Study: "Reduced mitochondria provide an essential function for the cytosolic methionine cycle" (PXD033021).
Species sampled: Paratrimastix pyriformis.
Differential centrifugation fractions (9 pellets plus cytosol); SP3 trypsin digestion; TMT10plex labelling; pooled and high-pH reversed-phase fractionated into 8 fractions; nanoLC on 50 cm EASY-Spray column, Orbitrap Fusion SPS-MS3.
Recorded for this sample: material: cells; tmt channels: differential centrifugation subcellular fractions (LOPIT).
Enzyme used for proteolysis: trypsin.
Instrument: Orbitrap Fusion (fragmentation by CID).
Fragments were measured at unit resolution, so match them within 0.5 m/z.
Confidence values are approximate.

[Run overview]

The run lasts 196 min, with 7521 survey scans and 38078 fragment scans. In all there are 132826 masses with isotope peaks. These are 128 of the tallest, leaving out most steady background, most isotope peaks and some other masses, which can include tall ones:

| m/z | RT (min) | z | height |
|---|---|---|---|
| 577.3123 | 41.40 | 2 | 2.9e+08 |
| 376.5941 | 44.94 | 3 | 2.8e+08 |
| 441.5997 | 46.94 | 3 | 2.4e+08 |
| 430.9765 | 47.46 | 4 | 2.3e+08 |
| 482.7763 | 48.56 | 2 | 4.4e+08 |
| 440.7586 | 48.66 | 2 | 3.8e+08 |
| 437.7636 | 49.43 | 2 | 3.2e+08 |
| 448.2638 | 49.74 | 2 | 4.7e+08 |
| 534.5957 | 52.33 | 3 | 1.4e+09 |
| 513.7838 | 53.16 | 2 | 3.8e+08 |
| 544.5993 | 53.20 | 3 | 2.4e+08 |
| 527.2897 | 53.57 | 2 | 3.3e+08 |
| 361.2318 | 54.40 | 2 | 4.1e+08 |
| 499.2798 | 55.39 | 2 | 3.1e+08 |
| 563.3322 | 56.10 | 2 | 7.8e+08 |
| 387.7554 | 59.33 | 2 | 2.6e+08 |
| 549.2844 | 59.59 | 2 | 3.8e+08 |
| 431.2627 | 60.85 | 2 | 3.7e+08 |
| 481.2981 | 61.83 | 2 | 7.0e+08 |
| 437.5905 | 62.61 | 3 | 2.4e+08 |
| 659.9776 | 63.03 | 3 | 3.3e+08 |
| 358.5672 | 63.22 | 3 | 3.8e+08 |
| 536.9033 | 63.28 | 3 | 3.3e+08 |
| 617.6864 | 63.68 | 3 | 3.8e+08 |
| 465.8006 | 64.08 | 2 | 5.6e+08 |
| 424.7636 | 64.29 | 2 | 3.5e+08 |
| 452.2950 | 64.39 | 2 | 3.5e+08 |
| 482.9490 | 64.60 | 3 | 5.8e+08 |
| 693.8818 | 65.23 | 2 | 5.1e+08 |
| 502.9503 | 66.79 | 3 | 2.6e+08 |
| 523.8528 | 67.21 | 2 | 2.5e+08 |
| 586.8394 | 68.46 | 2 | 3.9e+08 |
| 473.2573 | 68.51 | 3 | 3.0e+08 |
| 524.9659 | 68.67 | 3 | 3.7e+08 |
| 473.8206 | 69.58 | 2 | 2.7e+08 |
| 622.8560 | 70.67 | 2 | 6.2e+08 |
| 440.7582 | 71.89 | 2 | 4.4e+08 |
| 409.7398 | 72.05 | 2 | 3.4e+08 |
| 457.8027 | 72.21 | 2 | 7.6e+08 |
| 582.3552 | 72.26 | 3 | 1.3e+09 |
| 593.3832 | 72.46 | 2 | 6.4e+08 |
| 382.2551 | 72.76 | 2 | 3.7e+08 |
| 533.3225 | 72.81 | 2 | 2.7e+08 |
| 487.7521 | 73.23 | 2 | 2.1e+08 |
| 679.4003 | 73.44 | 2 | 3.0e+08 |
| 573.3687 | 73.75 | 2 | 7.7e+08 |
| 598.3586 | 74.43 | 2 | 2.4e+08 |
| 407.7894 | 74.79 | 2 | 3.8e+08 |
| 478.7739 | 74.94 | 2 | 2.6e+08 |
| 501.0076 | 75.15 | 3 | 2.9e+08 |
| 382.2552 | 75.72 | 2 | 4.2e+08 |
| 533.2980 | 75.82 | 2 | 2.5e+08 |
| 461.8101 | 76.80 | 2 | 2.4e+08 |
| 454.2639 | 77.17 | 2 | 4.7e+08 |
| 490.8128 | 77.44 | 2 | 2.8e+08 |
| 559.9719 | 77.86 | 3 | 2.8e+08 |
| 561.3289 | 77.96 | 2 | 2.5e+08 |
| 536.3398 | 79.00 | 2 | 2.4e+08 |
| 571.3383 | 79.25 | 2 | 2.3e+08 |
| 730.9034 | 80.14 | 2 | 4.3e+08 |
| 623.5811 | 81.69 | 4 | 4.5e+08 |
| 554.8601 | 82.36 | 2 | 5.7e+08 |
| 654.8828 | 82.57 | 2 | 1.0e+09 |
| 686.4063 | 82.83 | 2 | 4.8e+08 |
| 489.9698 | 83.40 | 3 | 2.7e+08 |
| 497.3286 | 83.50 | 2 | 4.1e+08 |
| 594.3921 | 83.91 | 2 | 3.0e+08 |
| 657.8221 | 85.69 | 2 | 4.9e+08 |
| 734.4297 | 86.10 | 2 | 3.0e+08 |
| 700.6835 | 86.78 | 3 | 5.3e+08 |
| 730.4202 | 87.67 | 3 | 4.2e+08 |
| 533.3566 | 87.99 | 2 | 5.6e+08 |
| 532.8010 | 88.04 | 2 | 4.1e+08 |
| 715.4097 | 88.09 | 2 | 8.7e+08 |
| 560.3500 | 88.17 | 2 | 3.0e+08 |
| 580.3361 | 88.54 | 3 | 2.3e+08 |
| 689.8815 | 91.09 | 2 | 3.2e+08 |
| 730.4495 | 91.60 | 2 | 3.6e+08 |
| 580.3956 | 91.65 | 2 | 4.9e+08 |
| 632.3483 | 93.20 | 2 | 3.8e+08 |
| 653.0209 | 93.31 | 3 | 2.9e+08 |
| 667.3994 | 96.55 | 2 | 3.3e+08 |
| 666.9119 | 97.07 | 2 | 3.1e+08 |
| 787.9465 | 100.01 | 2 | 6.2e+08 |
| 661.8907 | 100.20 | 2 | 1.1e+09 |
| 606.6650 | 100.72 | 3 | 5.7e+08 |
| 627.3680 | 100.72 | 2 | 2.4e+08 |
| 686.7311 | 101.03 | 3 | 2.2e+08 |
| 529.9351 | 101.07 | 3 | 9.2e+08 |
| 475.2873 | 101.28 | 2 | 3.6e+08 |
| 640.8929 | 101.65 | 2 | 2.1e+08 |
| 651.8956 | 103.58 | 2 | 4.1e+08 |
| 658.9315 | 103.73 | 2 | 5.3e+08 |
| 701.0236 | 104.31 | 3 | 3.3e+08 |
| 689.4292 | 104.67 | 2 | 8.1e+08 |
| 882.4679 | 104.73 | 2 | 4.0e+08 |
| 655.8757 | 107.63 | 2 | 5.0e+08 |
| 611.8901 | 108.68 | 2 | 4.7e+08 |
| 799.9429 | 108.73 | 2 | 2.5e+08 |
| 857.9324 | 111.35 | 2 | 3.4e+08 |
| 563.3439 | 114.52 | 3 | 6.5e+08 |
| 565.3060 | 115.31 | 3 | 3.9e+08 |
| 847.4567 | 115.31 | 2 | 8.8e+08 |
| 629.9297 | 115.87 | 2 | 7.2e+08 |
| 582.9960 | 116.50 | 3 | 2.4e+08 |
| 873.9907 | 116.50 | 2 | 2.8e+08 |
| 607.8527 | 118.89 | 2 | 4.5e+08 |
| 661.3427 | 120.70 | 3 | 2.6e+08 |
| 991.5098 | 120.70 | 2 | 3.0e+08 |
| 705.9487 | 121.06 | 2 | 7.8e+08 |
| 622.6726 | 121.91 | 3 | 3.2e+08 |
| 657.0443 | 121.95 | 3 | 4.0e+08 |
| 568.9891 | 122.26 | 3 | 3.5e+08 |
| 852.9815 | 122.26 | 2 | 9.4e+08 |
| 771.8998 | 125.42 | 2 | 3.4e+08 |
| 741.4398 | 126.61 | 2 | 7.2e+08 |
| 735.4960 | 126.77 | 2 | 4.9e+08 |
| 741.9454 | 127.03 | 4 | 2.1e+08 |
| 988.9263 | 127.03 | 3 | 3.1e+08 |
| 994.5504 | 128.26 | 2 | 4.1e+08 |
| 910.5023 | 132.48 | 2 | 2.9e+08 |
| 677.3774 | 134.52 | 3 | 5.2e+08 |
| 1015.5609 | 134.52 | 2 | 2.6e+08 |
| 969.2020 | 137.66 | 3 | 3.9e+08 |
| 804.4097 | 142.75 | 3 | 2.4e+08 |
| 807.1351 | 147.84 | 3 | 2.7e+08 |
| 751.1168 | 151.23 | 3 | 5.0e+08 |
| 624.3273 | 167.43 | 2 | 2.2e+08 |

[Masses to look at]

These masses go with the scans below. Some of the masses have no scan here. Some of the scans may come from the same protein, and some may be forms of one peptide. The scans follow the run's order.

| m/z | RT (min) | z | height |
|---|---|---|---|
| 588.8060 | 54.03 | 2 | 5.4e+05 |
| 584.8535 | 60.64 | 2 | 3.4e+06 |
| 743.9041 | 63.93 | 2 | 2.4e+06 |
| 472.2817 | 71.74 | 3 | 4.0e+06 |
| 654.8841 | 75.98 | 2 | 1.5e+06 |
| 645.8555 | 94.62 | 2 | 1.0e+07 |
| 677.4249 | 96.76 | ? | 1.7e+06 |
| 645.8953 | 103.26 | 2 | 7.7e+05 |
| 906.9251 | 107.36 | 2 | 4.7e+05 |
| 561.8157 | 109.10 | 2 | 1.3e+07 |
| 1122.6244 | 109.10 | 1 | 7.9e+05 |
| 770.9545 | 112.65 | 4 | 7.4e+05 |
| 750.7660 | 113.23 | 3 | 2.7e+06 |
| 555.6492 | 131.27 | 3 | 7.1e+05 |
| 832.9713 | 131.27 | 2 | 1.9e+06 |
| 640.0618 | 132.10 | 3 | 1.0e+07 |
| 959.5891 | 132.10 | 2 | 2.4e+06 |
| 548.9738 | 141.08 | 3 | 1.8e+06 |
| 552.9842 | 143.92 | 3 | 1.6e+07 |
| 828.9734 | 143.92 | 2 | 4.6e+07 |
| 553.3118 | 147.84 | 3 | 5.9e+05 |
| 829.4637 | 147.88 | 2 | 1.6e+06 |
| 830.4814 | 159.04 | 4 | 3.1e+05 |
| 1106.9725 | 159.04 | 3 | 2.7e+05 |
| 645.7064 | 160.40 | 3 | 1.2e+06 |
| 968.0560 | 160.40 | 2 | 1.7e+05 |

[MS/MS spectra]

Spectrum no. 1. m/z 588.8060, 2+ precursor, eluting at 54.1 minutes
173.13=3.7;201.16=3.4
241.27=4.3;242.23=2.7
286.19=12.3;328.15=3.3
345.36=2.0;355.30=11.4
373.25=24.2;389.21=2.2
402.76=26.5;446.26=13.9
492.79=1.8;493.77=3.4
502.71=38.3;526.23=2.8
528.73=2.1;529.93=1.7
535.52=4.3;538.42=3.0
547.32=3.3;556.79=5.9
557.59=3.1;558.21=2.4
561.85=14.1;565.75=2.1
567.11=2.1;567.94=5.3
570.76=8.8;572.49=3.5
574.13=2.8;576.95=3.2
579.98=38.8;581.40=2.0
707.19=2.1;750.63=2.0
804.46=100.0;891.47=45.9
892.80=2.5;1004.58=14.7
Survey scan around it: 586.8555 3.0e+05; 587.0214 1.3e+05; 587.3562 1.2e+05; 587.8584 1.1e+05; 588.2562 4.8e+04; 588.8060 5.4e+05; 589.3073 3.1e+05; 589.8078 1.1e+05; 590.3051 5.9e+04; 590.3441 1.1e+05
Matches:
- TALSPC[+57.0215]GTITR, very strong, 99%
What each peak is: 804.46 is y7; 891.47 is y8; 579.98 is precursor-H2O^2+; 502.71 is y9^2+; 402.76 is y7^2+; 373.25 is b4; 1004.58 is y9; 446.26 is y8^2+; 286.19 is b3; 355.30 is b4-H2O; 173.13 is b2; 493.77 is y9-H2O^2+; 547.32 is y5; 538.42 is y10^2+; 389.21 is y3

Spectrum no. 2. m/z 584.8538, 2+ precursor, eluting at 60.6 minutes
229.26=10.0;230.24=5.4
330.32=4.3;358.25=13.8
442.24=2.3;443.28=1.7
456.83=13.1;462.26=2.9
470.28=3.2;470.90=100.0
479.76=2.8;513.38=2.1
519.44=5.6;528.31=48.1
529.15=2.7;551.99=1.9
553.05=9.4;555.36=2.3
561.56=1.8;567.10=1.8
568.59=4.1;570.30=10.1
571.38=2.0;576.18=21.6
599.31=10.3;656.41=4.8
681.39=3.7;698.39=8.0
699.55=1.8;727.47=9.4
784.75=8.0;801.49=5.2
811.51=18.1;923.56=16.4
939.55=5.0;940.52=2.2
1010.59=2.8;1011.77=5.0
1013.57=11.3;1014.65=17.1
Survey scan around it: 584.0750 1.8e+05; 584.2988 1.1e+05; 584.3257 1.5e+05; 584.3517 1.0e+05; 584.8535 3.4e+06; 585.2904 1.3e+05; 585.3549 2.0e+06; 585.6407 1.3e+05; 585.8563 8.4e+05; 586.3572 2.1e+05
Matches:
- [+229.1629]-QLQGAGRPL, very strong, 99%
What each peak is: 470.90 is b7^2+; 576.18 is precursor-H2O^2+; 811.51 is y8; 923.56 is b7-NH3; 358.25 is b1; 599.31 is b3; 570.30 is y6; 229.26 is y2; 727.47 is b5; 698.39 is y7; 519.44 is b8^2+; 656.41 is b4; 330.32 is a1; 681.39 is y7-NH3; 442.24 is y4; 513.38 is y5; 699.55 is y7 M+1

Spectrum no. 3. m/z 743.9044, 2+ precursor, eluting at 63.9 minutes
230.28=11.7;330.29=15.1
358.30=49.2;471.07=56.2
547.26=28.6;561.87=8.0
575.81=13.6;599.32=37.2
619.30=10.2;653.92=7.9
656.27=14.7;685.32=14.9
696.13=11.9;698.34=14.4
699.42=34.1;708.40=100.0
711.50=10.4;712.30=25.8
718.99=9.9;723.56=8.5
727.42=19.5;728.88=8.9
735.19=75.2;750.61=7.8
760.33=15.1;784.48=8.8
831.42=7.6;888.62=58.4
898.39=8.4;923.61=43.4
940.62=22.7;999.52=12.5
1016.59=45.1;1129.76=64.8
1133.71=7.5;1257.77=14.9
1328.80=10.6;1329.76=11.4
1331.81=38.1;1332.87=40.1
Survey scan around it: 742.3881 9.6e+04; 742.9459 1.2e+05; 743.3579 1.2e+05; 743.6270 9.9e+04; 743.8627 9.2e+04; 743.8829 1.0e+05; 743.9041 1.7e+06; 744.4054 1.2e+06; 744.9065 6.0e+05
Relative to scan 2, the neutral mass is about 318.10 Da heavier. Shared peaks include that scan's b1, b3, b4 and b5. Moved by the same mass: scan 2's y2 to 547.26 (y5 here), y4 to 760.33 (y7 here), y5 to 831.42 (y8 here), y6 to 888.62 (y9 here), y7 to 1016.59 (y10 here).
Matches:
- [+229.1629]-QLQGAGRPLSC[+57.0215]A, very strong, 99%
What each peak is: 735.19 is precursor-H2O^2+; 1129.76 is y11; 888.62 is y9; 471.07 is b7^2+ or b2; 358.30 is b1; 1016.59 is y10; 923.61 is b7-NH3; 599.32 is b3; 699.42 is b11^2+ or a5; 547.26 is y5; 940.62 is b7; 727.42 is b5; 760.33 is y7; 330.29 is a1; 685.32 is y6-H2O; 656.27 is b4; 575.81 is b9^2+; 999.52 is y10-NH3; 619.30 is b10^2+; 784.48 is b6; 831.42 is y8; 1133.71 is b9-NH3

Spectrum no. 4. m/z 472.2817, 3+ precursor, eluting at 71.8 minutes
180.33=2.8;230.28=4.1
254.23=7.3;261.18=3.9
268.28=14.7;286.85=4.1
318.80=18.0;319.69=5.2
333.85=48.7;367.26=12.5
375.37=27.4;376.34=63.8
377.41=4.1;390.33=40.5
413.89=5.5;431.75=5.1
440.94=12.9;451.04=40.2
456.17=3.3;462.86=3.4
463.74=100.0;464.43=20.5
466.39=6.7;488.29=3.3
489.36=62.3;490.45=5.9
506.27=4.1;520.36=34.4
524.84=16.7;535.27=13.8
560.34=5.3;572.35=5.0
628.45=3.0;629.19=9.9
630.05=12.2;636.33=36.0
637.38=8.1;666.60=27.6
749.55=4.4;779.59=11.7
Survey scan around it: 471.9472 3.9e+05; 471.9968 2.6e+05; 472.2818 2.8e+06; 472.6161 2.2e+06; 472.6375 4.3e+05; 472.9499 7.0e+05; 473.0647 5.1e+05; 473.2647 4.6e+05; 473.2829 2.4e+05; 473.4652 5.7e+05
Matches:
- [+229.1629]-HPAMIM[+15.9949]LK[+229.1629], very strong, 99%
What each peak is: 463.74 is b6^2+; 376.34 is y1; 489.36 is y2; 333.85 is b4^2+; 390.33 is b5^2+; 636.33 is y3; 520.36 is b7^2+; 666.60 is b4; 375.37 is y4^2+; 318.80 is y3^2+; 524.84 is y7^2+; 268.28 is b3^2+; 535.27 is b3; 440.94 is y5^2+; 367.26 is b1; 779.59 is b5; 637.38 is y3 M+1; 466.39 is precursor-H2O^3+; 490.45 is y2 M+1; 749.55 is y4; 377.41 is y1 M+1

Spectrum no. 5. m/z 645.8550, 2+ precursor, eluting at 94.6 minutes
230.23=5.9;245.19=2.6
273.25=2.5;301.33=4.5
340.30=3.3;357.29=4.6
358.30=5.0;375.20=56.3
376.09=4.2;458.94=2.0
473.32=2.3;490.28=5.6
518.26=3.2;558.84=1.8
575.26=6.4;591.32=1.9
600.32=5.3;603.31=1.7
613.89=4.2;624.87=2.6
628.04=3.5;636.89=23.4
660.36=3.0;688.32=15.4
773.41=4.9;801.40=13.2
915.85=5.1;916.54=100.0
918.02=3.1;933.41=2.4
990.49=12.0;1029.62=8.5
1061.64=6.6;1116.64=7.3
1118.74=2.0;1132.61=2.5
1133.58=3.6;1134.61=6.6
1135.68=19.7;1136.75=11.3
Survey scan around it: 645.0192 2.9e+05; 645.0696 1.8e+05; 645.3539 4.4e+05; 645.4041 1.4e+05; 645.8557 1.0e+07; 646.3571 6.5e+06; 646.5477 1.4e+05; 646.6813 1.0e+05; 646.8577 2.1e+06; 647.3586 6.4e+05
Matches:
- [+229.1629]-AGC[+57.0215]GLLDLSR, very strong, 99%
What each peak is: 916.54 is b7; 375.20 is y3; 636.89 is precursor-H2O^2+; 688.32 is b5; 801.40 is b6; 990.49 is y9; 1029.62 is b8; 1116.64 is b9; 575.26 is b4; 357.29 is y3-H2O; 301.33 is b1; 376.09 is y3 M+1; 340.30 is b2-H2O; 518.26 is b3; 660.36 is a5; 245.19 is y2-NH3; 273.25 is a1; 933.41 is y8; 473.32 is y4-NH3; 603.31 is y5

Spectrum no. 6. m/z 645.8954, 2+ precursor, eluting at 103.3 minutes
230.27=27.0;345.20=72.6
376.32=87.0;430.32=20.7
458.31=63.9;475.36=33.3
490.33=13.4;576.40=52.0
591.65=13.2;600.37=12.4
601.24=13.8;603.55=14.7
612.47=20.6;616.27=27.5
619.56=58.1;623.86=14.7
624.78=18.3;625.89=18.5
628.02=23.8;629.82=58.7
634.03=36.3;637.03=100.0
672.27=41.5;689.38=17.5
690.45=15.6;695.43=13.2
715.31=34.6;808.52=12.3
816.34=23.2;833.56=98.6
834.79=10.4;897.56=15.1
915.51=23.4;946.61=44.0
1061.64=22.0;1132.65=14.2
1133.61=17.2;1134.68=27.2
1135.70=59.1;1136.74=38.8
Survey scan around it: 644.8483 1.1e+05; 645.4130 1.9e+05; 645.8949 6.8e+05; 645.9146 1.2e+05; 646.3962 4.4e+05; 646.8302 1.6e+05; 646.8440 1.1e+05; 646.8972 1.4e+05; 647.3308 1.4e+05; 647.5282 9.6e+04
Matches:
- [+229.1629]-DIWATVK[+229.1629], moderate, 75%
What each peak is: 637.03 is precursor-H2O^2+; 833.56 is y5; 376.32 is y1; 345.20 is b1; 458.31 is b2; 576.40 is y3; 946.61 is y6; 715.31 is b4; 475.36 is y2; 616.27 is a3; 915.51 is b6; 430.32 is a2; 897.56 is b6-H2O

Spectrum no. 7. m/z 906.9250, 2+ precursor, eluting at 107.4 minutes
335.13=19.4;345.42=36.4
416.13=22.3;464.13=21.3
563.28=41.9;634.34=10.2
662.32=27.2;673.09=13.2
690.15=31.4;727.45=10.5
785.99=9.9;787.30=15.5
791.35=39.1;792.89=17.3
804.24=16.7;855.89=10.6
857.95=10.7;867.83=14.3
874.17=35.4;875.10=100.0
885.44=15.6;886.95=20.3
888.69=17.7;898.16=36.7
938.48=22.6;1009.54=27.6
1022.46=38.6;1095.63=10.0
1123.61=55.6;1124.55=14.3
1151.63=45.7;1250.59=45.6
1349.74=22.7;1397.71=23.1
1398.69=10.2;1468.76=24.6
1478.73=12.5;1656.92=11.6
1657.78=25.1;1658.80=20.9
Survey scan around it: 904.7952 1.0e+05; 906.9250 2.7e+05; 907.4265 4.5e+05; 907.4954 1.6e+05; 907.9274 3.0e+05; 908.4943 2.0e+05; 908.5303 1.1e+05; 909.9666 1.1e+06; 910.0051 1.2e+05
Matches:
- [+229.1629]-N[+0.9840]AFVEFANPEEC[+57.0215]R, very strong, 99%
What each peak is: 875.10 is y7; 1123.61 is b8; 1151.63 is y9; 1250.59 is y10; 563.28 is b3; 791.35 is b5; 1022.46 is y8; 898.16 is precursor-H2O^2+; 345.42 is b1; 690.15 is y5; 1009.54 is b7; 662.32 is b4; 1468.76 is y12; 1397.71 is y11; 1349.74 is b10; 938.48 is b6; 416.13 is b2; 464.13 is y3; 335.13 is y2; 804.24 is y6; 787.30 is y6-NH3; 1124.55 is b8 M+1; 1478.73 is b11; 634.34 is a4; 1398.69 is y11 M+1; 1095.63 is a8

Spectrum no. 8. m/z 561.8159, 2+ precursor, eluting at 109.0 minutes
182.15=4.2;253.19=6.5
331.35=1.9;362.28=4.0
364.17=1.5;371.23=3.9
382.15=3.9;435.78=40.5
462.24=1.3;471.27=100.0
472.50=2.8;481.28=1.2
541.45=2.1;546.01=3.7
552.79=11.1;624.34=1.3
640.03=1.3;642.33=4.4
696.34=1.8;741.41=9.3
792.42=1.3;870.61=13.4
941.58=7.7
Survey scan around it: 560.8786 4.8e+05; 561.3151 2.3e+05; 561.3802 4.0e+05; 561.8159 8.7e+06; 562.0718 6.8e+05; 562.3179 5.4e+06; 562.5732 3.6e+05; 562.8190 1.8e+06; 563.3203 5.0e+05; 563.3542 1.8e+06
Matches:
- [+229.1629]-TPLTVEAY, very strong, 99%
What each peak is: 870.61 is b6; 552.79 is precursor-H2O^2+; 741.41 is b5; 941.58 is b7; 253.19 is y2; 642.33 is b4; 182.15 is y1; 382.15 is y3; 541.45 is b3; 331.35 is b1; 364.17 is y3-H2O; 481.28 is y4

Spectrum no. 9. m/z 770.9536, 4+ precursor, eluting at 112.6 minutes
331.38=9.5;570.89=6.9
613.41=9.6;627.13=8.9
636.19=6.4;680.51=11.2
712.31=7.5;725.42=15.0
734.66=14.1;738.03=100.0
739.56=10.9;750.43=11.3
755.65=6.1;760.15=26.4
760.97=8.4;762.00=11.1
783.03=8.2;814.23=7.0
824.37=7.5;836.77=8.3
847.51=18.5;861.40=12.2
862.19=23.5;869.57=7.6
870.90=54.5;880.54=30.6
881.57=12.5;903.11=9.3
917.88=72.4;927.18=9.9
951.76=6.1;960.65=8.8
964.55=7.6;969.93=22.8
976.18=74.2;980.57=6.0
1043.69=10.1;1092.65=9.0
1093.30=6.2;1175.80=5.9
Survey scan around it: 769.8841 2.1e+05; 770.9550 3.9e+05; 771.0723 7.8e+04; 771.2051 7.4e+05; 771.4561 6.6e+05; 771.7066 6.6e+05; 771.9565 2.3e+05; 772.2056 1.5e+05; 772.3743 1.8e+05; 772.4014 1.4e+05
Matches:
- [+229.1629]-TPLTVEAYVRPPRPVPVVPAVAAPAQR, very strong, 99%
What each peak is: 738.03 is y21^3+; 917.88 is y26^3+; 870.90 is b23^3+ or b6; 880.54 is y9; 969.93 is b26^3+; 734.66 is b18^3+; 881.57 is y9 M+1; 680.51 is b10^2+; 927.18 is b25^3+; 613.41 is y6; 331.38 is b1; 627.13 is y18^3+; 712.31 is y7; 814.23 is y23^3+; 570.89 is b13^3+; 636.19 is b15^3+; 755.65 is y15-H2O^2+; 1175.80 is y12

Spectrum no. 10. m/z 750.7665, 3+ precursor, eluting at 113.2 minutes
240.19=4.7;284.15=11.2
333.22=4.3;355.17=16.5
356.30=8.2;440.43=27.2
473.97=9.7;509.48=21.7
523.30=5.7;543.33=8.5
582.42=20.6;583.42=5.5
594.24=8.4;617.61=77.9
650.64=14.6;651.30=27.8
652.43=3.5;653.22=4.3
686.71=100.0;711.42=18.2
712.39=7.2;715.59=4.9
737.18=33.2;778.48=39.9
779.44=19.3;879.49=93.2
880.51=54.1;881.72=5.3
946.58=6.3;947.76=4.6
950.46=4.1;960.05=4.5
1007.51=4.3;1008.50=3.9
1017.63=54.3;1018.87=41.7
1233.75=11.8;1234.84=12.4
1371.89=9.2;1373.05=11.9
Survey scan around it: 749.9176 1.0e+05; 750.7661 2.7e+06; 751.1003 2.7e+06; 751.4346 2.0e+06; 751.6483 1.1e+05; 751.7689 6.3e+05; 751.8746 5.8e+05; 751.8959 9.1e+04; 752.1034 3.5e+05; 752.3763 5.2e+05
Matches:
- [+229.1629]-GPVVPVPAAPEGAPAPAPIASR, strong, 90%
What each peak is: 686.71 is b13^2+; 879.49 is y9; 617.61 is y13^2+; 1017.63 is b9; 880.51 is y9 M+1; 778.48 is b6; 737.18 is y16^2+; 440.43 is y9^2+; 509.48 is b9^2+; 582.42 is b4; 779.44 is b6 M+1; 711.42 is y7; 650.64 is b12^2+; 1233.75 is y13; 473.97 is b8^2+; 1371.89 is b13; 543.33 is y5; 712.39 is y7 M+1; 946.58 is b8; 583.42 is b4 M+1; 947.76 is b8 M+1; 960.05 is b19^2+; 1007.51 is y11; 653.22 is y14^2+; 333.22 is y3

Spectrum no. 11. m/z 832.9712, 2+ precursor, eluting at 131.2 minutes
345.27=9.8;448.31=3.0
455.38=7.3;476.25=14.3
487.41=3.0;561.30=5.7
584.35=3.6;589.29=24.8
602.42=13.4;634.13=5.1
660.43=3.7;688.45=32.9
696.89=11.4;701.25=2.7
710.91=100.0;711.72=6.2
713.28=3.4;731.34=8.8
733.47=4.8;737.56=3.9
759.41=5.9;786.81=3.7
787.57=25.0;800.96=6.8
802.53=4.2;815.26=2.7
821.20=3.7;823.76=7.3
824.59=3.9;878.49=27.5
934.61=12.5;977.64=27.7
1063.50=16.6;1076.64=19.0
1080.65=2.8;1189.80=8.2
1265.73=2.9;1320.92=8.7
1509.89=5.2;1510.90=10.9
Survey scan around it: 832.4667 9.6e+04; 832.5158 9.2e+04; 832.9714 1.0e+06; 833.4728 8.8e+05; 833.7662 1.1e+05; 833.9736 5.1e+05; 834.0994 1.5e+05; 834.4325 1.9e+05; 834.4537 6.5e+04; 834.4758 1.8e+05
Matches:
- [+229.1629]-DMLVVFEK[+229.1629]PE, very strong, 99%
What each peak is: 710.91 is b8^2+; 688.45 is b4; 977.64 is y6; 878.49 is y5; 787.57 is b5; 589.29 is b3; 1076.64 is y7; 1063.50 is b7; 476.25 is b2; 602.42 is y3; 934.61 is b6; 345.27 is b1; 731.34 is y4; 1320.92 is y9; 1189.80 is y8; 561.30 is a3; 660.43 is a4; 584.35 is y3-H2O; 448.31 is a2

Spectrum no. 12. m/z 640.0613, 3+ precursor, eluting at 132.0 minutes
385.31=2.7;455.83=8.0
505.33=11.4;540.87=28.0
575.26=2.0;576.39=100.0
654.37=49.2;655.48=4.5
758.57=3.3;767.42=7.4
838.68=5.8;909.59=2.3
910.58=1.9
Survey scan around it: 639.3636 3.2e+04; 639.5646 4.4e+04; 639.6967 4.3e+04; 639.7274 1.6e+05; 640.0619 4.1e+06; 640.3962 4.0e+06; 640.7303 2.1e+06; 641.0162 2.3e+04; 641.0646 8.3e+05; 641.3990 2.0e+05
Matches:
- [+229.1629]-AAATVPAVVAALPTAPLR, strong, 90%
What each peak is: 576.39 is b11^2+; 654.37 is y6; 540.87 is b10^2+; 838.68 is y8; 655.48 is y6 M+1; 758.57 is b15-H2O^2+; 385.31 is y3; 909.59 is y9; 910.58 is b8

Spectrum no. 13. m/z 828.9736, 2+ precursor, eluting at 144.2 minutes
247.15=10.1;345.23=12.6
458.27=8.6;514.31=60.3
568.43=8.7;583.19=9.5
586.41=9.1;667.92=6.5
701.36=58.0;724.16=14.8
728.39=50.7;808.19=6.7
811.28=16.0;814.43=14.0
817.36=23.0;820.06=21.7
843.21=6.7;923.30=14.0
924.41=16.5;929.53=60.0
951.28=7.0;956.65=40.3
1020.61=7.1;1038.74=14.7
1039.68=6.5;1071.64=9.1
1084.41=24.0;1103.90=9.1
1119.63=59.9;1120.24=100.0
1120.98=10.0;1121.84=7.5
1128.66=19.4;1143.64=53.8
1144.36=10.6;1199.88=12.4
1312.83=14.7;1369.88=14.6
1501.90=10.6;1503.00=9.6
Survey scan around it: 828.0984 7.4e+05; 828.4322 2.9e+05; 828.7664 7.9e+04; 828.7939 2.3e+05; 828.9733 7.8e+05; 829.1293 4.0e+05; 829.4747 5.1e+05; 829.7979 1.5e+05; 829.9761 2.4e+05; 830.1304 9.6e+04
Matches:
- [+229.1629]-DLQDIDVDLLIR, very strong, 99%
What each peak is: 514.31 is y4; 929.53 is b6; 701.36 is b4; 1143.64 is b8; 728.39 is y6; 956.65 is y8; 820.06 is precursor-H2O^2+; 1312.83 is y11; 1369.88 is b10; 814.43 is b5; 345.23 is b1; 1199.88 is y10; 586.41 is b3; 1071.64 is y9; 568.43 is b3-H2O; 458.27 is b2

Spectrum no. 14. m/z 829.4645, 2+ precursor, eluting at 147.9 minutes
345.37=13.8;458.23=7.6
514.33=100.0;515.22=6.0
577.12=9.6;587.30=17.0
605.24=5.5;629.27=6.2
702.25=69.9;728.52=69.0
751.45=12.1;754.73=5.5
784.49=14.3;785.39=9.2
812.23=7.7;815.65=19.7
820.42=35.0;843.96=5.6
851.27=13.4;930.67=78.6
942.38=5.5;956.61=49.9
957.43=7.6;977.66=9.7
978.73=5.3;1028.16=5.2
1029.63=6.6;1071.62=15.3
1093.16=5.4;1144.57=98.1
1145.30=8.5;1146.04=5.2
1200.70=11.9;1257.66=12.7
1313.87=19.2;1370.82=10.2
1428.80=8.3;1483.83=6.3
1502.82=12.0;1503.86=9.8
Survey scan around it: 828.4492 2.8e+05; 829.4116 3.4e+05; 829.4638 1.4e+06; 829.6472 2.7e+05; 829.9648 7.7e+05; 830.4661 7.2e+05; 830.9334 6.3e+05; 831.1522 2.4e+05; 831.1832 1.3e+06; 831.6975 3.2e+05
Against scan 13, this peptide measures about 0.98 Da heavier. The peaks in common include that scan's b1, b2, y4, y6, y8 and y9.
Matches:
- [+229.1629]-DLQ[+0.9840]DIDVDLLIR, very strong, 99%
What each peak is: 514.33 is y4; 1144.57 is b8; 930.67 is b6; 702.25 is b4; 728.52 is y6; 956.61 is y8; 820.42 is precursor-H2O^2+; 815.65 is b5; 1313.87 is y11; 587.30 is b3; 1071.62 is y9; 345.37 is b1; 1257.66 is b9; 1200.70 is y10; 1370.82 is b10; 957.43 is y8 M+1; 458.23 is b2; 1029.63 is b7; 1483.83 is b11; 629.27 is y5; 515.22 is y4 M+1

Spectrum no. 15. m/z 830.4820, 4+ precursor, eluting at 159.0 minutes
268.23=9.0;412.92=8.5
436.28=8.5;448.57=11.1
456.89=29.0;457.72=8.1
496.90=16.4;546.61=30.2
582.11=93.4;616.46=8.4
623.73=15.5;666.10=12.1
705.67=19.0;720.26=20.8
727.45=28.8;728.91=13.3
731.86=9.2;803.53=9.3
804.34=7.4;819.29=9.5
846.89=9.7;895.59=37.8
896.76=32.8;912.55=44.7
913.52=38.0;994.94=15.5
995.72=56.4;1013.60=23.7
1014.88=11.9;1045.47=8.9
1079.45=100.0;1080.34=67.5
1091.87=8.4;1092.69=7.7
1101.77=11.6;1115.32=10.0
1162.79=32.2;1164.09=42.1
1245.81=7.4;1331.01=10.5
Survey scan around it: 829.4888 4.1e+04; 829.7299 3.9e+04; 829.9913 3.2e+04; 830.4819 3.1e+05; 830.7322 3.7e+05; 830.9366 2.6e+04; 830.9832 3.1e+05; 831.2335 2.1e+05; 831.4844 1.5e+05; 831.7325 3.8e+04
Matches:
- [+229.1629]-LTLGLPAPVAPAPVTPANPDAITPQATLNLR, strong, 90%
What each peak is: 1079.45 is y21^2+; 582.11 is b10^2+; 912.55 is y8; 1164.09 is y23^2+; 895.59 is b7; 1162.79 is b10; 546.61 is b9^2+; 456.89 is y8^2+; 727.45 is b5; 1013.60 is y9; 496.90 is b8^2+; 994.94 is y19^2+ or b19-H2O^2+; 666.10 is b12^2+; 846.89 is y16^2+; 412.92 is b6^2+; 616.46 is y5

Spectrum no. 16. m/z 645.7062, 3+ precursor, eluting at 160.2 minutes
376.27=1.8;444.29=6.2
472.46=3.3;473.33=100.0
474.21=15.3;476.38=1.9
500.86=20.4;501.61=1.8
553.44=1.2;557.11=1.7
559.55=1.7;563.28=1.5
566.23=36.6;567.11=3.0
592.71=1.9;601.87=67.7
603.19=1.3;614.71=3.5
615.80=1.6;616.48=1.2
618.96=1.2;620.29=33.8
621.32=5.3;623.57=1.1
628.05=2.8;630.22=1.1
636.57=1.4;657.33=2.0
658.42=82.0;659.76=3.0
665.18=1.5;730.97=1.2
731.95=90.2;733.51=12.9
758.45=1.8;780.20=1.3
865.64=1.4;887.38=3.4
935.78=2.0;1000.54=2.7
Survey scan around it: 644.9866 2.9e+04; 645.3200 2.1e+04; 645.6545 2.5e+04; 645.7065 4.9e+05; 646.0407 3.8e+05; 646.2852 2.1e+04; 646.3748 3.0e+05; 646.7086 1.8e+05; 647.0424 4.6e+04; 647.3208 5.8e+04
Matches:
- [+229.1629]-DITAQEIMALFPK[+229.1629], very strong, 99%
What each peak is: 473.33 is y2; 731.95 is b11^2+; 658.42 is b10^2+; 601.87 is b9^2+; 566.23 is b8^2+; 620.29 is y3; 500.86 is b7^2+; 474.21 is y2 M+1; 733.51 is y4; 444.29 is b6^2+; 621.32 is y3 M+1; 887.38 is b6; 1000.54 is b7

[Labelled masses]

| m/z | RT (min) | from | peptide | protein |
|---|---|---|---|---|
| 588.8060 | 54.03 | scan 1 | TALSPC[+57.0215]GTITR | Ribosome production factor 1 (A0ABQ8UI52) |
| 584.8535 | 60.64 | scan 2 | [+229.1629]-QLQGAGRPL | Ribosome production factor 1 (A0ABQ8UI52) |
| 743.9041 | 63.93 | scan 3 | [+229.1629]-QLQGAGRPLSC[+57.0215]A | Ribosome production factor 1 (A0ABQ8UI52) |
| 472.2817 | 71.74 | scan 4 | [+229.1629]-HPAMIM[+15.9949]LK[+229.1629] | Ribosome production factor 1 (A0ABQ8UI52) |
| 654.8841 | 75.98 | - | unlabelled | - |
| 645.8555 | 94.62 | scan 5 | [+229.1629]-AGC[+57.0215]GLLDLSR | Ribosome production factor 1 (A0ABQ8UI52) |
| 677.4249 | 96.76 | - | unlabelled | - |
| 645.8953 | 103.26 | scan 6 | [+229.1629]-DIWATVK[+229.1629] (uncertain) | Ribosome production factor 1 (A0ABQ8UI52), if the peptide is right |
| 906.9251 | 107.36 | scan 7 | [+229.1629]-N[+0.9840]AFVEFANPEEC[+57.0215]R | Ribosome production factor 1 (A0ABQ8UI52) |
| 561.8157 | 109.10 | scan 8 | [+229.1629]-TPLTVEAY | Ribosome production factor 1 (A0ABQ8UI52) |
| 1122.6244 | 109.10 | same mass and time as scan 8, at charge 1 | [+229.1629]-TPLTVEAY | Ribosome production factor 1 (A0ABQ8UI52) |
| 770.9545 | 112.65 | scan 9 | [+229.1629]-TPLTVEAYVRPPRPVPVVPAVAAPAQR | Ribosome production factor 1 (A0ABQ8UI52) |
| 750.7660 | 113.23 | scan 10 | [+229.1629]-GPVVPVPAAPEGAPAPAPIASR | Ribosome production factor 1 (A0ABQ8UI52) |
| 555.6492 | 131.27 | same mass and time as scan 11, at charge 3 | [+229.1629]-DMLVVFEK[+229.1629]PE | Ribosome production factor 1 (A0ABQ8UI52) |
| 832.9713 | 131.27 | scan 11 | [+229.1629]-DMLVVFEK[+229.1629]PE | Ribosome production factor 1 (A0ABQ8UI52) |
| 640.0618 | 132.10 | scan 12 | [+229.1629]-AAATVPAVVAALPTAPLR | Ribosome production factor 1 (A0ABQ8UI52) |
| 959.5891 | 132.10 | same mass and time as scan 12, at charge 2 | [+229.1629]-AAATVPAVVAALPTAPLR | Ribosome production factor 1 (A0ABQ8UI52) |
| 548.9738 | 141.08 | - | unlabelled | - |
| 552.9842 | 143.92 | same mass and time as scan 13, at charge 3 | [+229.1629]-DLQDIDVDLLIR | Ribosome production factor 1 (A0ABQ8UI52) |
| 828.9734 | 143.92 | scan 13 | [+229.1629]-DLQDIDVDLLIR | Ribosome production factor 1 (A0ABQ8UI52) |
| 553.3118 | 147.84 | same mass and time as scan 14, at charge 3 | [+229.1629]-DLQ[+0.9840]DIDVDLLIR | Ribosome production factor 1 (A0ABQ8UI52) |
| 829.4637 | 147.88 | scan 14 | [+229.1629]-DLQ[+0.9840]DIDVDLLIR | Ribosome production factor 1 (A0ABQ8UI52) |
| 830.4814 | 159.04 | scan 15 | [+229.1629]-LTLGLPAPVAPAPVTPANPDAITPQATLNLR | Ribosome production factor 1 (A0ABQ8UI52) |
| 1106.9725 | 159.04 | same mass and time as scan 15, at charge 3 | [+229.1629]-LTLGLPAPVAPAPVTPANPDAITPQATLNLR | Ribosome production factor 1 (A0ABQ8UI52) |
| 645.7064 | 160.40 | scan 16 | [+229.1629]-DITAQEIMALFPK[+229.1629] | Ribosome production factor 1 (A0ABQ8UI52) |
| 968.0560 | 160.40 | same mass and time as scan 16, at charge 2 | [+229.1629]-DITAQEIMALFPK[+229.1629] | Ribosome production factor 1 (A0ABQ8UI52) |

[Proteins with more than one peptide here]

- Scans 1, 2, 3, 4, 5, 7, 8, 9, 10, 11, 12, 13, 14, 15 and 16: 14 peptides of Ribosome production factor 1 (PAPYR_6219, A0ABQ8UI52). These scans cover residues 540-550, 567-576, 604-630, 643-660, 675-682, 726-735, 887-898, 926-937, 1020-1032 and 1045-1110 of its 1488 residues. Scan 6 may belong here too.